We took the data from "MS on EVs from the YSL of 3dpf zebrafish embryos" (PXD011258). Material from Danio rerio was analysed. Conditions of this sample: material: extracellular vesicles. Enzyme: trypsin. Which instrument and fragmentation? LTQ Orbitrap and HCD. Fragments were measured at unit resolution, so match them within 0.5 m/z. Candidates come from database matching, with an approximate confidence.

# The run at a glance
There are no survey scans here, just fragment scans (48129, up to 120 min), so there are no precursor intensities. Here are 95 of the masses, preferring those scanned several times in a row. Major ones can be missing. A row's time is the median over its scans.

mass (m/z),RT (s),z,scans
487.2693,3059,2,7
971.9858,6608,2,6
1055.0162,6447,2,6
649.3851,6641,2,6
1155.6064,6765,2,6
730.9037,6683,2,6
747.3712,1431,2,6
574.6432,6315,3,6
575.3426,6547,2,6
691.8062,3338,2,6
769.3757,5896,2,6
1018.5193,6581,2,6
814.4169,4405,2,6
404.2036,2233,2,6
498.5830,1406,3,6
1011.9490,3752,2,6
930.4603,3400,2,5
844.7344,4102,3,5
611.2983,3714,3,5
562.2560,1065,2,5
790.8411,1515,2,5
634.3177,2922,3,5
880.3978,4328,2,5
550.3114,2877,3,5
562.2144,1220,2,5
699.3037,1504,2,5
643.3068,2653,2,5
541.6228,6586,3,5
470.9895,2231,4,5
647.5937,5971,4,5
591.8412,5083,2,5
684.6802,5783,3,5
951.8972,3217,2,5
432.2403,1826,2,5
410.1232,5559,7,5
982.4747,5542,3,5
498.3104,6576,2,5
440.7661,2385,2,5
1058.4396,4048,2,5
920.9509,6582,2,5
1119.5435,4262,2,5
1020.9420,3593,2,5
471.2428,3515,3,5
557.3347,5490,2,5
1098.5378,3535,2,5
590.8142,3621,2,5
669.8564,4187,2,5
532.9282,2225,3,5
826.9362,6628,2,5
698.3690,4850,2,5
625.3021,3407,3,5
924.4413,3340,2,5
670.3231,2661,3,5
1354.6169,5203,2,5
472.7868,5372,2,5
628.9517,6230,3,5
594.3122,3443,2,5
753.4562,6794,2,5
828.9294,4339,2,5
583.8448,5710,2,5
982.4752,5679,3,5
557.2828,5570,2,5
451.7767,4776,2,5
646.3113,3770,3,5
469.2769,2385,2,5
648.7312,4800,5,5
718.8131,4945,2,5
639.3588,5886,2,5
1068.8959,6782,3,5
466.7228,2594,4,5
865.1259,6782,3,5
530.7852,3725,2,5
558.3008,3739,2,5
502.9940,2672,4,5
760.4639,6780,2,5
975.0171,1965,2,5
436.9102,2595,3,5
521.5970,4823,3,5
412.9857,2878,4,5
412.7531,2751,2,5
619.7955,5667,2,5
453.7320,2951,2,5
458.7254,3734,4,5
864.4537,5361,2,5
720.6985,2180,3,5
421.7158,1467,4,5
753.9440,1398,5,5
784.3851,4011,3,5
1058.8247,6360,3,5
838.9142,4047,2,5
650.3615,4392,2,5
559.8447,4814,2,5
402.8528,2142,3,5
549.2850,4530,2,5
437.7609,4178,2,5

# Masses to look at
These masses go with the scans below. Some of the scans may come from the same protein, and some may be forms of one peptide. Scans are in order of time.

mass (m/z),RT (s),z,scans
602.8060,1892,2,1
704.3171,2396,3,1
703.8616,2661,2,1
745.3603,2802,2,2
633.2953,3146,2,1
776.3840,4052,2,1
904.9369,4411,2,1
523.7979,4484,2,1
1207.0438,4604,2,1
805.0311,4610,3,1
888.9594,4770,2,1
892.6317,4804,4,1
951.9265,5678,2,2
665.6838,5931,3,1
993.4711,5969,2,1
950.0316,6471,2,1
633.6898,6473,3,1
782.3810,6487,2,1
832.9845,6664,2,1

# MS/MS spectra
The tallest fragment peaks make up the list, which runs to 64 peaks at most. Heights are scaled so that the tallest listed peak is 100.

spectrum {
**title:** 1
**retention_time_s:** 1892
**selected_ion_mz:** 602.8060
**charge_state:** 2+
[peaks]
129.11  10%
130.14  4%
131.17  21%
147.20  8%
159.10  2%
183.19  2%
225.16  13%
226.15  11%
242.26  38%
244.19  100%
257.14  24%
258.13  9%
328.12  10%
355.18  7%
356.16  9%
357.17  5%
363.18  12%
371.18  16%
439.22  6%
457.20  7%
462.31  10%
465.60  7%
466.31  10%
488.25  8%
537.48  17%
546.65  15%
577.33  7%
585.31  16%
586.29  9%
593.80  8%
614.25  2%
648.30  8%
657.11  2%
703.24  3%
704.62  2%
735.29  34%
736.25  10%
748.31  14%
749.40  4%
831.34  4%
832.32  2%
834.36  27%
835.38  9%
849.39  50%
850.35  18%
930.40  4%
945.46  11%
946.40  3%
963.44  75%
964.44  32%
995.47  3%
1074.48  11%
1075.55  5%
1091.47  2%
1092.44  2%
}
Matched peaks:
mz,ion
129.11,y1-H2O
147.20,y1
225.16,b2-NH3
242.26,b2
363.18,y3
371.18,b3
462.31,y4
537.48,y10-H2O 2+
546.65,y10 2+
577.33,y5
593.80,parent-H2O 2+
648.30,y6
735.29,y7
736.25,y7 isotope
834.36,y8
835.38,y8 isotope
945.46,y9-H2O
963.44,y9
964.44,y9 isotope
1074.48,y10-NH3
1075.55,y10-NH3 isotope
1091.47,y10
1092.44,y10 isotope
Call: LQEVSADVSEK 99%
Source protein: Transferrin receptor protein 1 (tfr1a, Q5MPX4)

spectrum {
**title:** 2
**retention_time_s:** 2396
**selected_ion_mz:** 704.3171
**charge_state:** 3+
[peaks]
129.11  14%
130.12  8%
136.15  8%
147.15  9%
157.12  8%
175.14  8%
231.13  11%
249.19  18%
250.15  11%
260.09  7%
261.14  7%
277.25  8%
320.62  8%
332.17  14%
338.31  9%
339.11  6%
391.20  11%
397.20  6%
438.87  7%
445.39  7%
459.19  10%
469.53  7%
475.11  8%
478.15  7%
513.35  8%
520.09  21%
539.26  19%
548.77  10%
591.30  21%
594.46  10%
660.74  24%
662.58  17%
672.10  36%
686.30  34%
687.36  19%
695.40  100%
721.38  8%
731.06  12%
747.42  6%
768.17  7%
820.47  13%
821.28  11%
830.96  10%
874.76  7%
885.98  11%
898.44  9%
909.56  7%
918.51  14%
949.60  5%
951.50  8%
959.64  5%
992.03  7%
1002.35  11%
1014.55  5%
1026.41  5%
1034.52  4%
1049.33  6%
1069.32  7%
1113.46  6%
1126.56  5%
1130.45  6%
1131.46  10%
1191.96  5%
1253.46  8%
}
Matched peaks:
mz,ion
129.11,y1-H2O
147.15,y1
249.19,a2
277.25,b2
332.17,y3
445.39,y4
459.19,b8 2+
662.58,y13 2+
695.40,b14 2+
721.38,y6
731.06,y14 2+
830.96,y16 2+
898.44,b8-H2O
1026.41,b10-H2O
1113.46,b11-H2O
1131.46,b11
Call: EFSSLSHQAGSSGDEM[Oxidation]LANK 99%
Source protein: Transferrin receptor protein 1 (tfr1a, Q5MPX4)

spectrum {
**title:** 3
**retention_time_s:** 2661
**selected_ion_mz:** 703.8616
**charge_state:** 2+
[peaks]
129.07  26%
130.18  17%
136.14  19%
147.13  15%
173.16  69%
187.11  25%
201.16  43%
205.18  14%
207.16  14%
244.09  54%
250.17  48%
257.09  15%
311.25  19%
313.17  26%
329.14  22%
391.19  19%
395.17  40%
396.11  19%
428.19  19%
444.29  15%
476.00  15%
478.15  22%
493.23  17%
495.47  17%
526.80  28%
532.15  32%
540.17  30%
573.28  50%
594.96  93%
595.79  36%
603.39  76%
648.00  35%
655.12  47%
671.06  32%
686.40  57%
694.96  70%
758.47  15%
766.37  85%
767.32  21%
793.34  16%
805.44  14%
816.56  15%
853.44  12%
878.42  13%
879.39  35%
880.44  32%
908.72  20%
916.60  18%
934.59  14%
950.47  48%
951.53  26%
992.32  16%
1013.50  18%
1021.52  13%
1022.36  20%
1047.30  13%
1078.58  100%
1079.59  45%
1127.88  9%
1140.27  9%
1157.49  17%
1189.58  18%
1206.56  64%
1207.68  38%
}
Matched peaks:
mz,ion
136.14,imm. Y
173.16,a2
201.16,b2
311.25,b3-H2O
329.14,b3
395.17,y3
476.00,y8 2+
532.15,y4
603.39,y5
694.96,parent-H2O 2+
766.37,y6
767.32,y6 isotope
879.39,y7
950.47,y8
951.53,y8 isotope
1021.52,y9
1078.58,y10
1079.59,y10 isotope
1157.49,b11-H2O
1189.58,y11-NH3
1206.56,y11
1207.68,y11 isotope
Call: TVQGAALYAHYGR 99%
Source protein: Transferrin receptor protein 1 (tfr1a, Q5MPX4)

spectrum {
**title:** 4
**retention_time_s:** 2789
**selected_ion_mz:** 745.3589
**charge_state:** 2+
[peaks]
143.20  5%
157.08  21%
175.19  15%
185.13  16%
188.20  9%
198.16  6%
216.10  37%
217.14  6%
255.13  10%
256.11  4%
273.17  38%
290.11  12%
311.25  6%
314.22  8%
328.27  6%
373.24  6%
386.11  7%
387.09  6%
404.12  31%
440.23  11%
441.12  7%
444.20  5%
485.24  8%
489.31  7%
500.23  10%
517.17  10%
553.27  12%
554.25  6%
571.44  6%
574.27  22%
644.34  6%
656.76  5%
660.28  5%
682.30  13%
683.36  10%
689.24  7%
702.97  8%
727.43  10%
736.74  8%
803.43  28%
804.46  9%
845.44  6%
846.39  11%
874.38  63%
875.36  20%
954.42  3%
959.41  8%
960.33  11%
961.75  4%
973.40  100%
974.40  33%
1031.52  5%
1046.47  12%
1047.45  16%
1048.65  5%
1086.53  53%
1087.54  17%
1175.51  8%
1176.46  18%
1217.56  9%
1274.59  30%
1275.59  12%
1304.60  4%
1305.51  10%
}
Matched peaks:
mz,ion
157.08,y1-H2O
175.19,y1
188.20,a2
198.16,b2-H2O
216.10,b2
255.13,b3-H2O
273.17,b3
290.11,y2
386.11,b4-H2O
404.12,b4
485.24,y4-H2O
489.31,a5
500.23,b5-NH3
517.17,b5
574.27,y5
689.24,y6
803.43,y7
804.46,y7 isotope
874.38,y8
875.36,y8 isotope
959.41,a10
973.40,y9
974.40,y9 isotope
1086.53,y10
1087.54,y10 isotope
1217.56,y11
1274.59,y12
1275.59,y12 isotope
Call: NTGMIVANDANVDR 99%
Source protein: 28S rRNA (Cytosine(4447)-C(5))-methyltransferase (nop2, A0A8M1P6F7)

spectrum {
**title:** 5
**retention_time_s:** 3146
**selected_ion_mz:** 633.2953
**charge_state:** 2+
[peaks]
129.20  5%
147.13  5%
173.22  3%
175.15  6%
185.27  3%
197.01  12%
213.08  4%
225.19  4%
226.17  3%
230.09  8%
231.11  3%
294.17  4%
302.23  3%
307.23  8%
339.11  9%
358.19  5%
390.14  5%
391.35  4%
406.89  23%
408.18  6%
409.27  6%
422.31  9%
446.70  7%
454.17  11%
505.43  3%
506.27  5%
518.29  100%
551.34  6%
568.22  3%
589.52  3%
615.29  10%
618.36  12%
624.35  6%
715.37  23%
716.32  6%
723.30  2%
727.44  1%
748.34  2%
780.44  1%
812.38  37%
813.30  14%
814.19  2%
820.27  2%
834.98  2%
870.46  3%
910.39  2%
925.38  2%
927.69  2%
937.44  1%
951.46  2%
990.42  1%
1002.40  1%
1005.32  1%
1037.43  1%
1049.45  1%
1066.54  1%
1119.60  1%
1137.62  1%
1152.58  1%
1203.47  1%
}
Matched peaks:
mz,ion
129.20,y1-H2O
147.13,y1
197.01,a2
225.19,b2
307.23,y2
339.11,b3
358.19,y6 2+
406.89,y7 2+
422.31,y3
454.17,b4
551.34,b5
618.36,y5
624.35,parent-H2O 2+
715.37,y6
716.32,y6 isotope
812.38,y7
813.30,y7 isotope
910.39,y8-NH3
Call: [Gln->pyro-Glu]-QINDPPPVDC[Carbamidomethyl]K 99%
Source protein: Complement component C9 (c9, B8A565)

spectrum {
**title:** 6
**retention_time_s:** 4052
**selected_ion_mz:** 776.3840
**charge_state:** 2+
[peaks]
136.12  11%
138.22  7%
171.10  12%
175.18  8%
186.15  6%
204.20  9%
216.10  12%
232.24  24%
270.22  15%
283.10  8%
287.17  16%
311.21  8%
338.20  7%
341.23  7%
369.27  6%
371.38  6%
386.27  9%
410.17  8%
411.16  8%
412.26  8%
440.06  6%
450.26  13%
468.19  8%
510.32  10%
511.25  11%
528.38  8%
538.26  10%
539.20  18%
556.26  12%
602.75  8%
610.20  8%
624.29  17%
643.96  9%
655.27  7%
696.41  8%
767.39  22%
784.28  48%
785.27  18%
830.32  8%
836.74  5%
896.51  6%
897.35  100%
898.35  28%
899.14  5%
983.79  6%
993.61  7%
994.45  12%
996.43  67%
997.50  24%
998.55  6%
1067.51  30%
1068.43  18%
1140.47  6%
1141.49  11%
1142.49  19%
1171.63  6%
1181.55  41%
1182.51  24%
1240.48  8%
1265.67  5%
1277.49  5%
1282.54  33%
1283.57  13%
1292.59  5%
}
Matched peaks:
mz,ion
136.12,imm. Y
171.10,b2
175.18,y1
232.24,y2
270.22,b3
371.38,b4
468.19,b5-NH3
510.32,y4
528.38,a6
538.26,b6-H2O
539.20,b6-NH3
556.26,b6
624.29,y5
655.27,b7
767.39,parent-H2O 2+
784.28,y6
785.27,y6 isotope
897.35,y7
898.35,y7 isotope
996.43,y8
997.50,y8 isotope
1067.51,y9
1068.43,y9 isotope
1181.55,y10
1182.51,y10 isotope
1265.67,y11-NH3
1282.54,y11
1283.57,y11 isotope
1292.59,a12
Call: LGVTNAVIC[Carbamidomethyl]NYDGR 99%
Source protein: 28S rRNA (Cytosine(4447)-C(5))-methyltransferase (nop2, A0A8M1P6F7)

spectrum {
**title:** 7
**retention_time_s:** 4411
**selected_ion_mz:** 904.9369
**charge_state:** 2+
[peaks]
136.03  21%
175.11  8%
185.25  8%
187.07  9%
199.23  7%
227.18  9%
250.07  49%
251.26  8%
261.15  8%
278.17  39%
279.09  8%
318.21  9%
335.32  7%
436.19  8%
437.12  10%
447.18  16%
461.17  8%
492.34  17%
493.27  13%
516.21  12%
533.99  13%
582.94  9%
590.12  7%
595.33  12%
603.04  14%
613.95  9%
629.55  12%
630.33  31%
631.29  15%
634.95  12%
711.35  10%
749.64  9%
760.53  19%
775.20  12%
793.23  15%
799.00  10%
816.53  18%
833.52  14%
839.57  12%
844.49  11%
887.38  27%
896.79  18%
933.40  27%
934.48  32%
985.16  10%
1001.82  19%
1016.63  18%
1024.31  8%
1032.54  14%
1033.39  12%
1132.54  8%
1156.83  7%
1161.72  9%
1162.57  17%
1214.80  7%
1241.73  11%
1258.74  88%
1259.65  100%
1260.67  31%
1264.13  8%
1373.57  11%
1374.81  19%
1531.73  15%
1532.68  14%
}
Matched peaks:
mz,ion
136.03,imm. Y
175.11,y1
250.07,a2
261.15,b2-NH3
278.17,b2
318.21,b3-NH3
335.32,b3
436.19,b4
492.34,y4
630.33,b6-H2O or y11 2+
896.79,parent-NH3 2+
933.40,y8
1032.54,y9
1161.72,y10
1241.73,y11-NH3
1258.74,y11
1373.57,y12
1531.73,y14
1532.68,y14 isotope
Call: NYGTDPEVTQLVDTTR 99%
Source protein: Carboxypeptidase D isoform X1 (cpda, A0ACD6B5H7)

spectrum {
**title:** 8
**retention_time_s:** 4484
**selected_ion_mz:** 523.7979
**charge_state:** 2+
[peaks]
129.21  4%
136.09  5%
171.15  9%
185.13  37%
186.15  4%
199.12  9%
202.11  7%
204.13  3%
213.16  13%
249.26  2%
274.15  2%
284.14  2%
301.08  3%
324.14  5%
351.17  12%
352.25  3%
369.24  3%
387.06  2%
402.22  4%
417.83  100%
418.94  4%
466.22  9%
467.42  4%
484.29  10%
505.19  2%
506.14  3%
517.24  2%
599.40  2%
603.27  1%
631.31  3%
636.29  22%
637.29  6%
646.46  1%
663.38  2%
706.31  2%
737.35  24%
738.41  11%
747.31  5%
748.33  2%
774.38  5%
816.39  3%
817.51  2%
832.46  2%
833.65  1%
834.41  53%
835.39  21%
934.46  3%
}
Matched peaks:
mz,ion
185.13,a2
204.13,y2
213.16,b2
351.17,y3
352.25,y3 isotope
369.24,y7 2+
417.83,y8 2+
466.22,y4
636.29,y6
637.29,y6 isotope
737.35,y7
738.41,y7 isotope
816.39,y8-H2O
817.51,y8-H2O isotope
834.41,y8
835.39,y8 isotope
Call: LVPTGLDFGK 99%
Source protein: 28S rRNA (Cytosine(4447)-C(5))-methyltransferase (nop2, A0A8M1P6F7)

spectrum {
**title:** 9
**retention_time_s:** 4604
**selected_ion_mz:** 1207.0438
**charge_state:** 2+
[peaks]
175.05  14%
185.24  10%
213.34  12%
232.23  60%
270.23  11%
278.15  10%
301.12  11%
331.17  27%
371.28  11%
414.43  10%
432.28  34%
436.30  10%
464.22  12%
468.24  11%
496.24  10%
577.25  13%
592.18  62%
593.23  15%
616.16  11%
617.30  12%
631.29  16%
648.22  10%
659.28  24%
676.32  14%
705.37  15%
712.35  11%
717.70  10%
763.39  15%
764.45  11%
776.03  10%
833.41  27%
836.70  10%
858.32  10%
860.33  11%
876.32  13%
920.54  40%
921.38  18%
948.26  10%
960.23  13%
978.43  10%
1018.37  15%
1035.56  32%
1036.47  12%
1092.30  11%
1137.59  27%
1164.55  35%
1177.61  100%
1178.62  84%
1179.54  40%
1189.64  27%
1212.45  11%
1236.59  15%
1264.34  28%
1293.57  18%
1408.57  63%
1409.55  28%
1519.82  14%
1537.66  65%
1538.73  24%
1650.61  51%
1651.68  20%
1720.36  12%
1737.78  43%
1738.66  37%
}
Matched peaks:
mz,ion
175.05,y1
185.24,a2
232.23,y2
270.23,b3
331.17,y3
371.28,a4
432.28,y4
496.24,b5-NH3
592.18,y5
593.23,y5 isotope
659.28,b6-NH3
676.32,b6
705.37,y6
763.39,b7
833.41,y7
876.32,b8
920.54,y8
921.38,y8 isotope
1035.56,y9
1036.47,y9 isotope
1164.55,y10
1293.57,y11
1408.57,y12
1409.55,y12 isotope
1537.66,y13
1538.73,y13 isotope
1650.61,y14
1651.68,y14 isotope
1737.78,y15
1738.66,y15 isotope
Call: VLGENYSLEDEEDSQIC[Carbamidomethyl]TVGR 99%
Source protein: 116 kDa U5 small nuclear ribonucleoprotein component isoform X1 (eftud2, A0AC58IHT3)

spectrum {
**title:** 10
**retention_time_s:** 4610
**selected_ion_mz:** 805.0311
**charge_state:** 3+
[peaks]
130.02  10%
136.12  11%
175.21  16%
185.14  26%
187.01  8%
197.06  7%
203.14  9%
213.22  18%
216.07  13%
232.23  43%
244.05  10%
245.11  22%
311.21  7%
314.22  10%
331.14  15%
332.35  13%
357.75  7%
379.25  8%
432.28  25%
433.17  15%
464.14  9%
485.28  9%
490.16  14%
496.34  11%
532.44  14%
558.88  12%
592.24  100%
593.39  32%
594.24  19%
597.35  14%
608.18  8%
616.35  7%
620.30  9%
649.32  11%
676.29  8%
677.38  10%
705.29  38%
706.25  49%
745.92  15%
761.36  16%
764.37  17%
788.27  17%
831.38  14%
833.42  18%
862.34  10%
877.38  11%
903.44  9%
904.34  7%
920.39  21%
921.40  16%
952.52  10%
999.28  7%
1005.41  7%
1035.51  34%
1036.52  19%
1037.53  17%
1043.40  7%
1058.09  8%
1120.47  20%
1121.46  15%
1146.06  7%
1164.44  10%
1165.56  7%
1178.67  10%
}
The same neutral mass as scan 9, at another charge and at about the same time. Shared peaks include that scan's y3, y4, y5, y6, y7, y8, y9 and y10.
Matched peaks:
mz,ion
136.12,imm. Y
175.21,y1
185.14,a2
213.22,b2
232.23,y2
314.22,y3-NH3
331.14,y3
432.28,y4
485.28,a5
592.24,y5
593.39,y5 isotope
616.35,b11-H2O 2+
676.29,b6
705.29,y6
833.42,y7
903.44,y8-NH3
920.39,y8
1005.41,b9
1035.51,y9
1036.52,y9 isotope
1120.47,b10
1121.46,b10 isotope
1164.44,y10
1165.56,y10 isotope
Call: VLGENYSLEDEEDSQIC[Carbamidomethyl]TVGR 99%
Source protein: 116 kDa U5 small nuclear ribonucleoprotein component isoform X1 (eftud2, A0AC58IHT3)

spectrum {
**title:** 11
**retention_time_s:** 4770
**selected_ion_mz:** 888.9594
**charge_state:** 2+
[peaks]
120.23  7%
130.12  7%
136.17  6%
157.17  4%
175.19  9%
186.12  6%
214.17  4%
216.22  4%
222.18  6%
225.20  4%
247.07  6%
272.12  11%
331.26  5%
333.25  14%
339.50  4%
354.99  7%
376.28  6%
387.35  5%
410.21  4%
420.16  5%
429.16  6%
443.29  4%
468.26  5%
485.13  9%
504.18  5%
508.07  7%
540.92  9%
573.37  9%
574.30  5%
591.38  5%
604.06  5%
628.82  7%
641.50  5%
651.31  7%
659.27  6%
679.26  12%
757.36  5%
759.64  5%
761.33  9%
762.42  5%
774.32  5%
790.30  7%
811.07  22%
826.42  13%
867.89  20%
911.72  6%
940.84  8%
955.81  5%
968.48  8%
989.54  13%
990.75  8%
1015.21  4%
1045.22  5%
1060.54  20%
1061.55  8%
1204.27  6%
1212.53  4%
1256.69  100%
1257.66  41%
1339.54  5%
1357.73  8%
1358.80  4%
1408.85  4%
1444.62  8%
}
Matched peaks:
mz,ion
157.17,y1-H2O
175.19,y1
333.25,b3
387.35,y3
420.16,b4
504.18,b5-NH3
573.37,y5
628.82,y12 2+
679.26,y13 2+
761.33,y7
762.42,y7 isotope
989.54,y9
1060.54,y10
1061.55,y10 isotope
1256.69,y12
1257.66,y12 isotope
1357.73,y13
1358.80,y13 isotope
1444.62,y14
Call: FGQSTPVAVESTADLVR 99%
Source protein: LAS1-like ribosome biogenesis factor (las1l, A2CF03)

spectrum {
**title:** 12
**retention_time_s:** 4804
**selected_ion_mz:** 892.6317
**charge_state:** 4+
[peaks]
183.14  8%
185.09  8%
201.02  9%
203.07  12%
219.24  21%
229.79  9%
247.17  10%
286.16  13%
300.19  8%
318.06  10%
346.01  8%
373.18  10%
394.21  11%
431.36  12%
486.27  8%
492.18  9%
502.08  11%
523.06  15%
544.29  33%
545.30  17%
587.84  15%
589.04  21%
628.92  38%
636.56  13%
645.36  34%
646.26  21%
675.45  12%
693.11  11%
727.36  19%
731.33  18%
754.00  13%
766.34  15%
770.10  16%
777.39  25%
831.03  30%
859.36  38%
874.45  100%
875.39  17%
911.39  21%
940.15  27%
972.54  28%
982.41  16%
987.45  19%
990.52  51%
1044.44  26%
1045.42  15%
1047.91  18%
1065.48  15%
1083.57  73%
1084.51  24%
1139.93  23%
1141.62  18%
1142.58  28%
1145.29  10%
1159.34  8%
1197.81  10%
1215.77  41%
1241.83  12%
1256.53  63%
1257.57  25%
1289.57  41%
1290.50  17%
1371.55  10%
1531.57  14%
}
Matched peaks:
mz,ion
373.18,b6 2+
486.27,y4
544.29,b10 2+
587.84,b11 2+
628.92,y11 2+
645.36,b12 2+
646.26,y5
727.36,b6-H2O
766.34,y13 2+
777.39,y6
831.03,y14 2+
859.36,b8
874.45,y15 2+
911.39,b17 2+
940.15,y16 2+
972.54,b9
987.45,y8
990.52,y17 2+
1044.44,y9
1045.42,y9 isotope
1083.57,y19 2+
1139.93,y20 2+
1197.81,y21 2+
1256.53,y11
1257.57,y11 isotope
1289.57,b12
1290.50,b12 isotope
1371.55,y12
1531.57,y13
Call: IEHTYTGGLDSDLGETMSEC[Carbamidomethyl]DPDGPLMC[Carbamidomethyl]HTTK 99%
Source protein: 116 kDa U5 small nuclear ribonucleoprotein component isoform X1 (eftud2, A0AC58IHT3)

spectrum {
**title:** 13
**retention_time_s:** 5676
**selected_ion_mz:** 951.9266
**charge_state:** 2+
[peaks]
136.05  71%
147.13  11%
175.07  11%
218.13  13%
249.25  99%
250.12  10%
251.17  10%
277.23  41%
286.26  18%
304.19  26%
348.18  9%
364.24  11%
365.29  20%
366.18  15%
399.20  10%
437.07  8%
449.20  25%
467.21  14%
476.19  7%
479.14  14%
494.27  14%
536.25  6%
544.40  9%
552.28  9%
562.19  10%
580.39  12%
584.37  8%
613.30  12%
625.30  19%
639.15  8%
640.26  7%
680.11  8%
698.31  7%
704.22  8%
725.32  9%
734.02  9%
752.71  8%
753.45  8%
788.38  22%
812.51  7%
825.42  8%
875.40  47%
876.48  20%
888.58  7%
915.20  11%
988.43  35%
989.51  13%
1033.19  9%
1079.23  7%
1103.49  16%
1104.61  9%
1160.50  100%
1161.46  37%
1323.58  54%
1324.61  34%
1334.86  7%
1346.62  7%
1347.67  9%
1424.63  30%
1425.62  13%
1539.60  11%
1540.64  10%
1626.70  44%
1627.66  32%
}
Matched peaks:
mz,ion
136.05,imm. Y
147.13,y1
218.13,y2
249.25,a2
277.23,b2
348.18,y3-NH3
364.24,b3
365.29,y3
476.19,y4-H2O
479.14,b4
494.27,y4
552.28,a5 or y9 2+
562.19,b5-H2O
580.39,b5
625.30,y5
725.32,b6-H2O
788.38,y6
875.40,y7
876.48,y7 isotope
988.43,y8
989.51,y8 isotope
1103.49,y9
1104.61,y9 isotope
1160.50,y10
1161.46,y10 isotope
1323.58,y11
1324.61,y11 isotope
1424.63,y12
1425.62,y12 isotope
1539.60,y13
1540.64,y13 isotope
1626.70,y14
1627.66,y14 isotope
Call: IYSDTYGDISYMEFAK 99%
Source protein: 116 kDa U5 small nuclear ribonucleoprotein component isoform X1 (eftud2, A0AC58IHT3)

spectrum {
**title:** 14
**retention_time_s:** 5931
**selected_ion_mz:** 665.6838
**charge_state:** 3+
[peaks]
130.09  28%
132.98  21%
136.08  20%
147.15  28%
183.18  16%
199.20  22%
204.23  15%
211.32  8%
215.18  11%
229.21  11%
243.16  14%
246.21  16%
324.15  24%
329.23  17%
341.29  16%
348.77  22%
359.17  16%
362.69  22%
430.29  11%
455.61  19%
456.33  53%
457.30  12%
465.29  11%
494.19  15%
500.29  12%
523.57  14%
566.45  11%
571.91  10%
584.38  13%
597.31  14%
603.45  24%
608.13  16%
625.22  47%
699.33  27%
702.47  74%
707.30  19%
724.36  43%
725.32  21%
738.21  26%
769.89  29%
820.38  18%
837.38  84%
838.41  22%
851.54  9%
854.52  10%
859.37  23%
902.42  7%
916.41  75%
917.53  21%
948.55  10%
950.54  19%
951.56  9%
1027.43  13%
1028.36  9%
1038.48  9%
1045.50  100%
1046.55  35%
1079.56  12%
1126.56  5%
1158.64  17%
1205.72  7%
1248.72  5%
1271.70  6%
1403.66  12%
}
Matched peaks:
mz,ion
130.09,y1-NH3
147.15,y1
246.21,y2
341.29,y3-H2O or y6-H2O 2+
359.17,y3
430.29,y7 2+
456.33,y4
457.30,y4 isotope
523.57,y9 2+
584.38,y5
597.31,a6
625.22,b6
699.33,y6
707.30,b7-NH3
724.36,b7
725.32,b7 isotope
820.38,b8-NH3
837.38,b8
838.41,b8 isotope
859.37,y7
916.41,y8
917.53,y8 isotope
948.55,y17 2+
950.54,b9
951.56,b9 isotope
1027.43,y9-H2O
1028.36,y9-H2O isotope
1045.50,y9
1046.55,y9 isotope
1079.56,b10
1158.64,y10
1271.70,y11
Call: VPAGNWVLIEGC[Carbamidomethyl]DQPIVK 99%
Source protein: 116 kDa U5 small nuclear ribonucleoprotein component isoform X1 (eftud2, A0AC58IHT3)

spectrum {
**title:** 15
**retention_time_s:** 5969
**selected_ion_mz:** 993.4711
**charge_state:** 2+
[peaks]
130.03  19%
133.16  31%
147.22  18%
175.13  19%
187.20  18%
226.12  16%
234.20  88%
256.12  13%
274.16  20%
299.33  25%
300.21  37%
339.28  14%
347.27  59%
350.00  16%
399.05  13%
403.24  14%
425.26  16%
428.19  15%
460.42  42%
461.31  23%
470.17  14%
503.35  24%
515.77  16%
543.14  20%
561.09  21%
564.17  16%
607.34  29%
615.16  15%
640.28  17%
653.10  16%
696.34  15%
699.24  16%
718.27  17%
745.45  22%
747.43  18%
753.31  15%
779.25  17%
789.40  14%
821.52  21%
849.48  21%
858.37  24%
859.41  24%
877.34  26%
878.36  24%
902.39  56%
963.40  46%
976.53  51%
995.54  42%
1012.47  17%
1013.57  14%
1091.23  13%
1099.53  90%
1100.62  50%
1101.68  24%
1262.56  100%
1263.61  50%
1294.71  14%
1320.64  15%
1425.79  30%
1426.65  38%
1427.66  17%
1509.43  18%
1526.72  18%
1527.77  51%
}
Matched peaks:
mz,ion
147.22,y1
187.20,b2
234.20,y2
300.21,b3
347.27,y3
460.42,y4
543.14,b5-H2O
561.09,b5
607.34,y5
696.34,a6
849.48,y7
1012.47,y8
1013.57,y8 isotope
1099.53,y9
1100.62,y9 isotope
1262.56,y10
1263.61,y10 isotope
1425.79,y11
1526.72,y12 or b12
Call: ADLC[Carbamidomethyl]TYYSYNQFLISK 99%
Source protein: 28S rRNA (Cytosine(4447)-C(5))-methyltransferase (nop2, A0A8M1P6F7)

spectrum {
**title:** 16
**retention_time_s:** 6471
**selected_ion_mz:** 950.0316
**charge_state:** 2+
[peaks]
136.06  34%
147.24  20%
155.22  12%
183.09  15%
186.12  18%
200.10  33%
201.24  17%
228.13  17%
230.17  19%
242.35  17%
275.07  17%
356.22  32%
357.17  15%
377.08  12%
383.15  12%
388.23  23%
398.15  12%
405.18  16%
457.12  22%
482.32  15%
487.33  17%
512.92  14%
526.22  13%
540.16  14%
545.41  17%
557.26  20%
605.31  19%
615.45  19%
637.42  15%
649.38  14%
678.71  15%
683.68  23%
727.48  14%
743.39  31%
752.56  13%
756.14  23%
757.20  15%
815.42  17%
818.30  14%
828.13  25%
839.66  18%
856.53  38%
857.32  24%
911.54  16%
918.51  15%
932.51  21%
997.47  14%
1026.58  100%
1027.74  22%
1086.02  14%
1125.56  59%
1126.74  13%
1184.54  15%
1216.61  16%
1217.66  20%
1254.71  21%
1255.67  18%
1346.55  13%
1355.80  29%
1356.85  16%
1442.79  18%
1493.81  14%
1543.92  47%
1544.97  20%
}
Matched peaks:
mz,ion
147.24,y1
200.10,a2
228.13,b2
275.07,y2
356.22,b3
388.23,y3
457.12,b4
487.33,y4
526.22,b5-H2O
615.45,y5
743.39,y6
856.53,y7
1026.58,y9
1027.74,y9 isotope
1125.56,y10
1126.74,y10 isotope
1254.71,y11
1255.67,y11 isotope
1355.80,y12
1356.85,y12 isotope
1442.79,y13
1493.81,b14-H2O
1543.92,y14
1544.97,y14 isotope
Call: NLQTSTEVGLIQQVLQK 99%
Source protein: Neurobeachin (nbeaa, E7EZD1)

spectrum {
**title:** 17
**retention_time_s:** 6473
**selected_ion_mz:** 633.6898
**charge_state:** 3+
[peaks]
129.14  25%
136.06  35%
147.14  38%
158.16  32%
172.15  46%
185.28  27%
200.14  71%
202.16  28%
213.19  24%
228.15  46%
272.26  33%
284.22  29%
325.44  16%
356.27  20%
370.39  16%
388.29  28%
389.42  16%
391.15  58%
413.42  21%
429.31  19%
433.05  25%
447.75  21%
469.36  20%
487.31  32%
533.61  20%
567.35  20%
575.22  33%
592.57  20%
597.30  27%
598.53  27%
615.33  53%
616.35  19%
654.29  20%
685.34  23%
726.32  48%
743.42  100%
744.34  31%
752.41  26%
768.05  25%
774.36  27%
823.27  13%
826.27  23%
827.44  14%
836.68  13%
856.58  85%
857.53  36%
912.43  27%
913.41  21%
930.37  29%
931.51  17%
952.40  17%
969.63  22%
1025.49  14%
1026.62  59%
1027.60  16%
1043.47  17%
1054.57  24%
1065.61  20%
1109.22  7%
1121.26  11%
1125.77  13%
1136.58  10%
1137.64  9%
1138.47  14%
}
The same neutral mass as scan 16, at another charge and at about the same time. The peaks in common include scan 16's y1, y3, y4, y5, y6, y7, y9 and y10.
Matched peaks:
mz,ion
129.14,y1-H2O
147.14,y1
200.14,a2
228.15,b2
356.27,b3
388.29,y3
487.31,y4
615.33,y5
616.35,y5 isotope
743.42,y6
744.34,y6 isotope
774.36,b7
836.68,y15 2+
856.58,y7
857.53,y7 isotope
912.43,b9-H2O
930.37,b9
931.51,b9 isotope
969.63,y8
1025.49,b10-H2O
1026.62,y9
1027.60,y9 isotope
1043.47,b10
1125.77,y10
Call: NLQTSTEVGLIQQVLQK 99%
Source protein: Neurobeachin (nbeaa, E7EZD1)

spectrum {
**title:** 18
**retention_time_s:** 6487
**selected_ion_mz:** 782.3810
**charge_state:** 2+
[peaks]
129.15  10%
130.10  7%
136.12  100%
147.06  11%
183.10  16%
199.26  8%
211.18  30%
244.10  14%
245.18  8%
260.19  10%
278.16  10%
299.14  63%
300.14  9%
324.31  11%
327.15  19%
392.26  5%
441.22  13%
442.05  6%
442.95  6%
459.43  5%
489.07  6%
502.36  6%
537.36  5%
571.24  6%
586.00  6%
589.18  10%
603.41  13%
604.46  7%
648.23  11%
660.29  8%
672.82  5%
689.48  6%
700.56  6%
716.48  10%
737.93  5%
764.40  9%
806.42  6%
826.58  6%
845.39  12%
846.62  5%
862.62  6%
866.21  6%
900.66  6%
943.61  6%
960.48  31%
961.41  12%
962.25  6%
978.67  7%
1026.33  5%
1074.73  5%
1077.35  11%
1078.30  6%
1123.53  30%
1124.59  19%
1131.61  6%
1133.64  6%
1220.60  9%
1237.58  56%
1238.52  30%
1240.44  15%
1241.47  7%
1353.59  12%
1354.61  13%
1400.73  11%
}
Matched peaks:
mz,ion
129.15,y1-H2O
147.06,y1
260.19,y2
299.14,a2
327.15,b2
441.22,b3
502.36,y4
603.41,y5
716.48,y6
845.39,y7
960.48,y8
961.41,b7
962.25,b7 isotope
1123.53,y9
1124.59,y9 isotope
1220.60,y10-NH3
1237.58,y10
1238.52,y10 isotope
1400.73,y11
Call: YYNYDELTELLK 99%
Source protein: Carboxypeptidase D isoform X1 (cpda, A0ACD6B5H7)

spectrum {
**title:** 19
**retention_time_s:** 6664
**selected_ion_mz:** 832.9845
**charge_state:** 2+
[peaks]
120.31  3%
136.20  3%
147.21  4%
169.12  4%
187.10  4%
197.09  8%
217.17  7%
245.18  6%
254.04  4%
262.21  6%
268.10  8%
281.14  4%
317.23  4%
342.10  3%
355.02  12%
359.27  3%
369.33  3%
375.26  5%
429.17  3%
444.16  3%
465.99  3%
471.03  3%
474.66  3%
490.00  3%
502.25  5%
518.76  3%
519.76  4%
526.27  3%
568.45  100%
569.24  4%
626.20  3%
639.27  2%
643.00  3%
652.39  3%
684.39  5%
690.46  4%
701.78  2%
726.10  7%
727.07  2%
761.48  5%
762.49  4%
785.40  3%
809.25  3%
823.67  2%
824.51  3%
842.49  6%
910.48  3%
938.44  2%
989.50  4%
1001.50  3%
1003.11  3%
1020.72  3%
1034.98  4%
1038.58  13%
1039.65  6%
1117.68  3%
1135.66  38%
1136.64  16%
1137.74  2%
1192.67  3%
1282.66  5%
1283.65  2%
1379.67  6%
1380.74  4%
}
Matched peaks:
mz,ion
147.21,y1
187.10,a2
197.09,b2-H2O
245.18,y2-NH3
262.21,y2
268.10,b3-H2O
375.26,y3
502.25,a5
519.76,y10 2+
568.45,y11 2+
684.39,y6
690.46,y13 2+
726.10,y14 2+
785.40,y7
842.49,y8
1038.58,y10
1039.65,y10 isotope
1117.68,y11-H2O
1135.66,y11
1136.64,y11 isotope
1282.66,y12
1283.65,y12 isotope
Call: LTAPFPPVGTPIVLDK 99%
Source protein: Collagen type VIII alpha 1 (col8a1a, B7SW26)

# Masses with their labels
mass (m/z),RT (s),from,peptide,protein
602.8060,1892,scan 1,LQEVSADVSEK,tfr1a
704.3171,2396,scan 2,EFSSLSHQAGSSGDEM[Oxidation]LANK,tfr1a
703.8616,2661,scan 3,TVQGAALYAHYGR,tfr1a
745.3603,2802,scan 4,NTGMIVANDANVDR,nop2
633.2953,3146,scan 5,[Gln->pyro-Glu]-QINDPPPVDC[Carbamidomethyl]K,Complement component C9 (B8A565)
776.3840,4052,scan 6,LGVTNAVIC[Carbamidomethyl]NYDGR,nop2
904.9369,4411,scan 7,NYGTDPEVTQLVDTTR,cpda
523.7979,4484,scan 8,LVPTGLDFGK,nop2
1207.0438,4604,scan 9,VLGENYSLEDEEDSQIC[Carbamidomethyl]TVGR,eftud2
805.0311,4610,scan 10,VLGENYSLEDEEDSQIC[Carbamidomethyl]TVGR,eftud2
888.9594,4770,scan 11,FGQSTPVAVESTADLVR,las1l
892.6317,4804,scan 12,IEHTYTGGLDSDLGETMSEC[Carbamidomethyl]DPDGPLMC[Carbamidomethyl]HTTK,eftud2
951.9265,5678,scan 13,IYSDTYGDISYMEFAK,eftud2
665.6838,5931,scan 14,VPAGNWVLIEGC[Carbamidomethyl]DQPIVK,eftud2
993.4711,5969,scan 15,ADLC[Carbamidomethyl]TYYSYNQFLISK,nop2
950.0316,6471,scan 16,NLQTSTEVGLIQQVLQK,nbeaa
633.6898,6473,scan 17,NLQTSTEVGLIQQVLQK,nbeaa
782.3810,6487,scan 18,YYNYDELTELLK,cpda
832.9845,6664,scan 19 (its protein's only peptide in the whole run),LTAPFPPVGTPIVLDK,col8a1a (rests on one peptide)

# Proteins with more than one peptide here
- Scans 1, 2 and 3: 3 peptides of Transferrin receptor protein 1 (tfr1a, Q5MPX4). These scans cover residues 149-168, 220-232 and 239-249 of its 770 residues.
- Scans 4, 6, 8 and 15: 4 peptides of 28S rRNA (Cytosine(4447)-C(5))-methyltransferase (nop2, A0A8M1P6F7). These scans cover residues 270-285, 406-419, 430-443 and 537-546 of its 739 residues.
- Scans 7 and 18: 2 peptides of Carboxypeptidase D isoform X1 (cpda, A0ACD6B5H7). These scans cover residues 46-57 and 555-570 of its 1350 residues.
- Scans 9, 10, 12, 13 and 14: 4 peptides of 116 kDa U5 small nuclear ribonucleoprotein component isoform X1 (eftud2, A0AC58IHT3). These scans cover residues 327-342, 450-481, 510-530 and 545-562 of its 973 residues.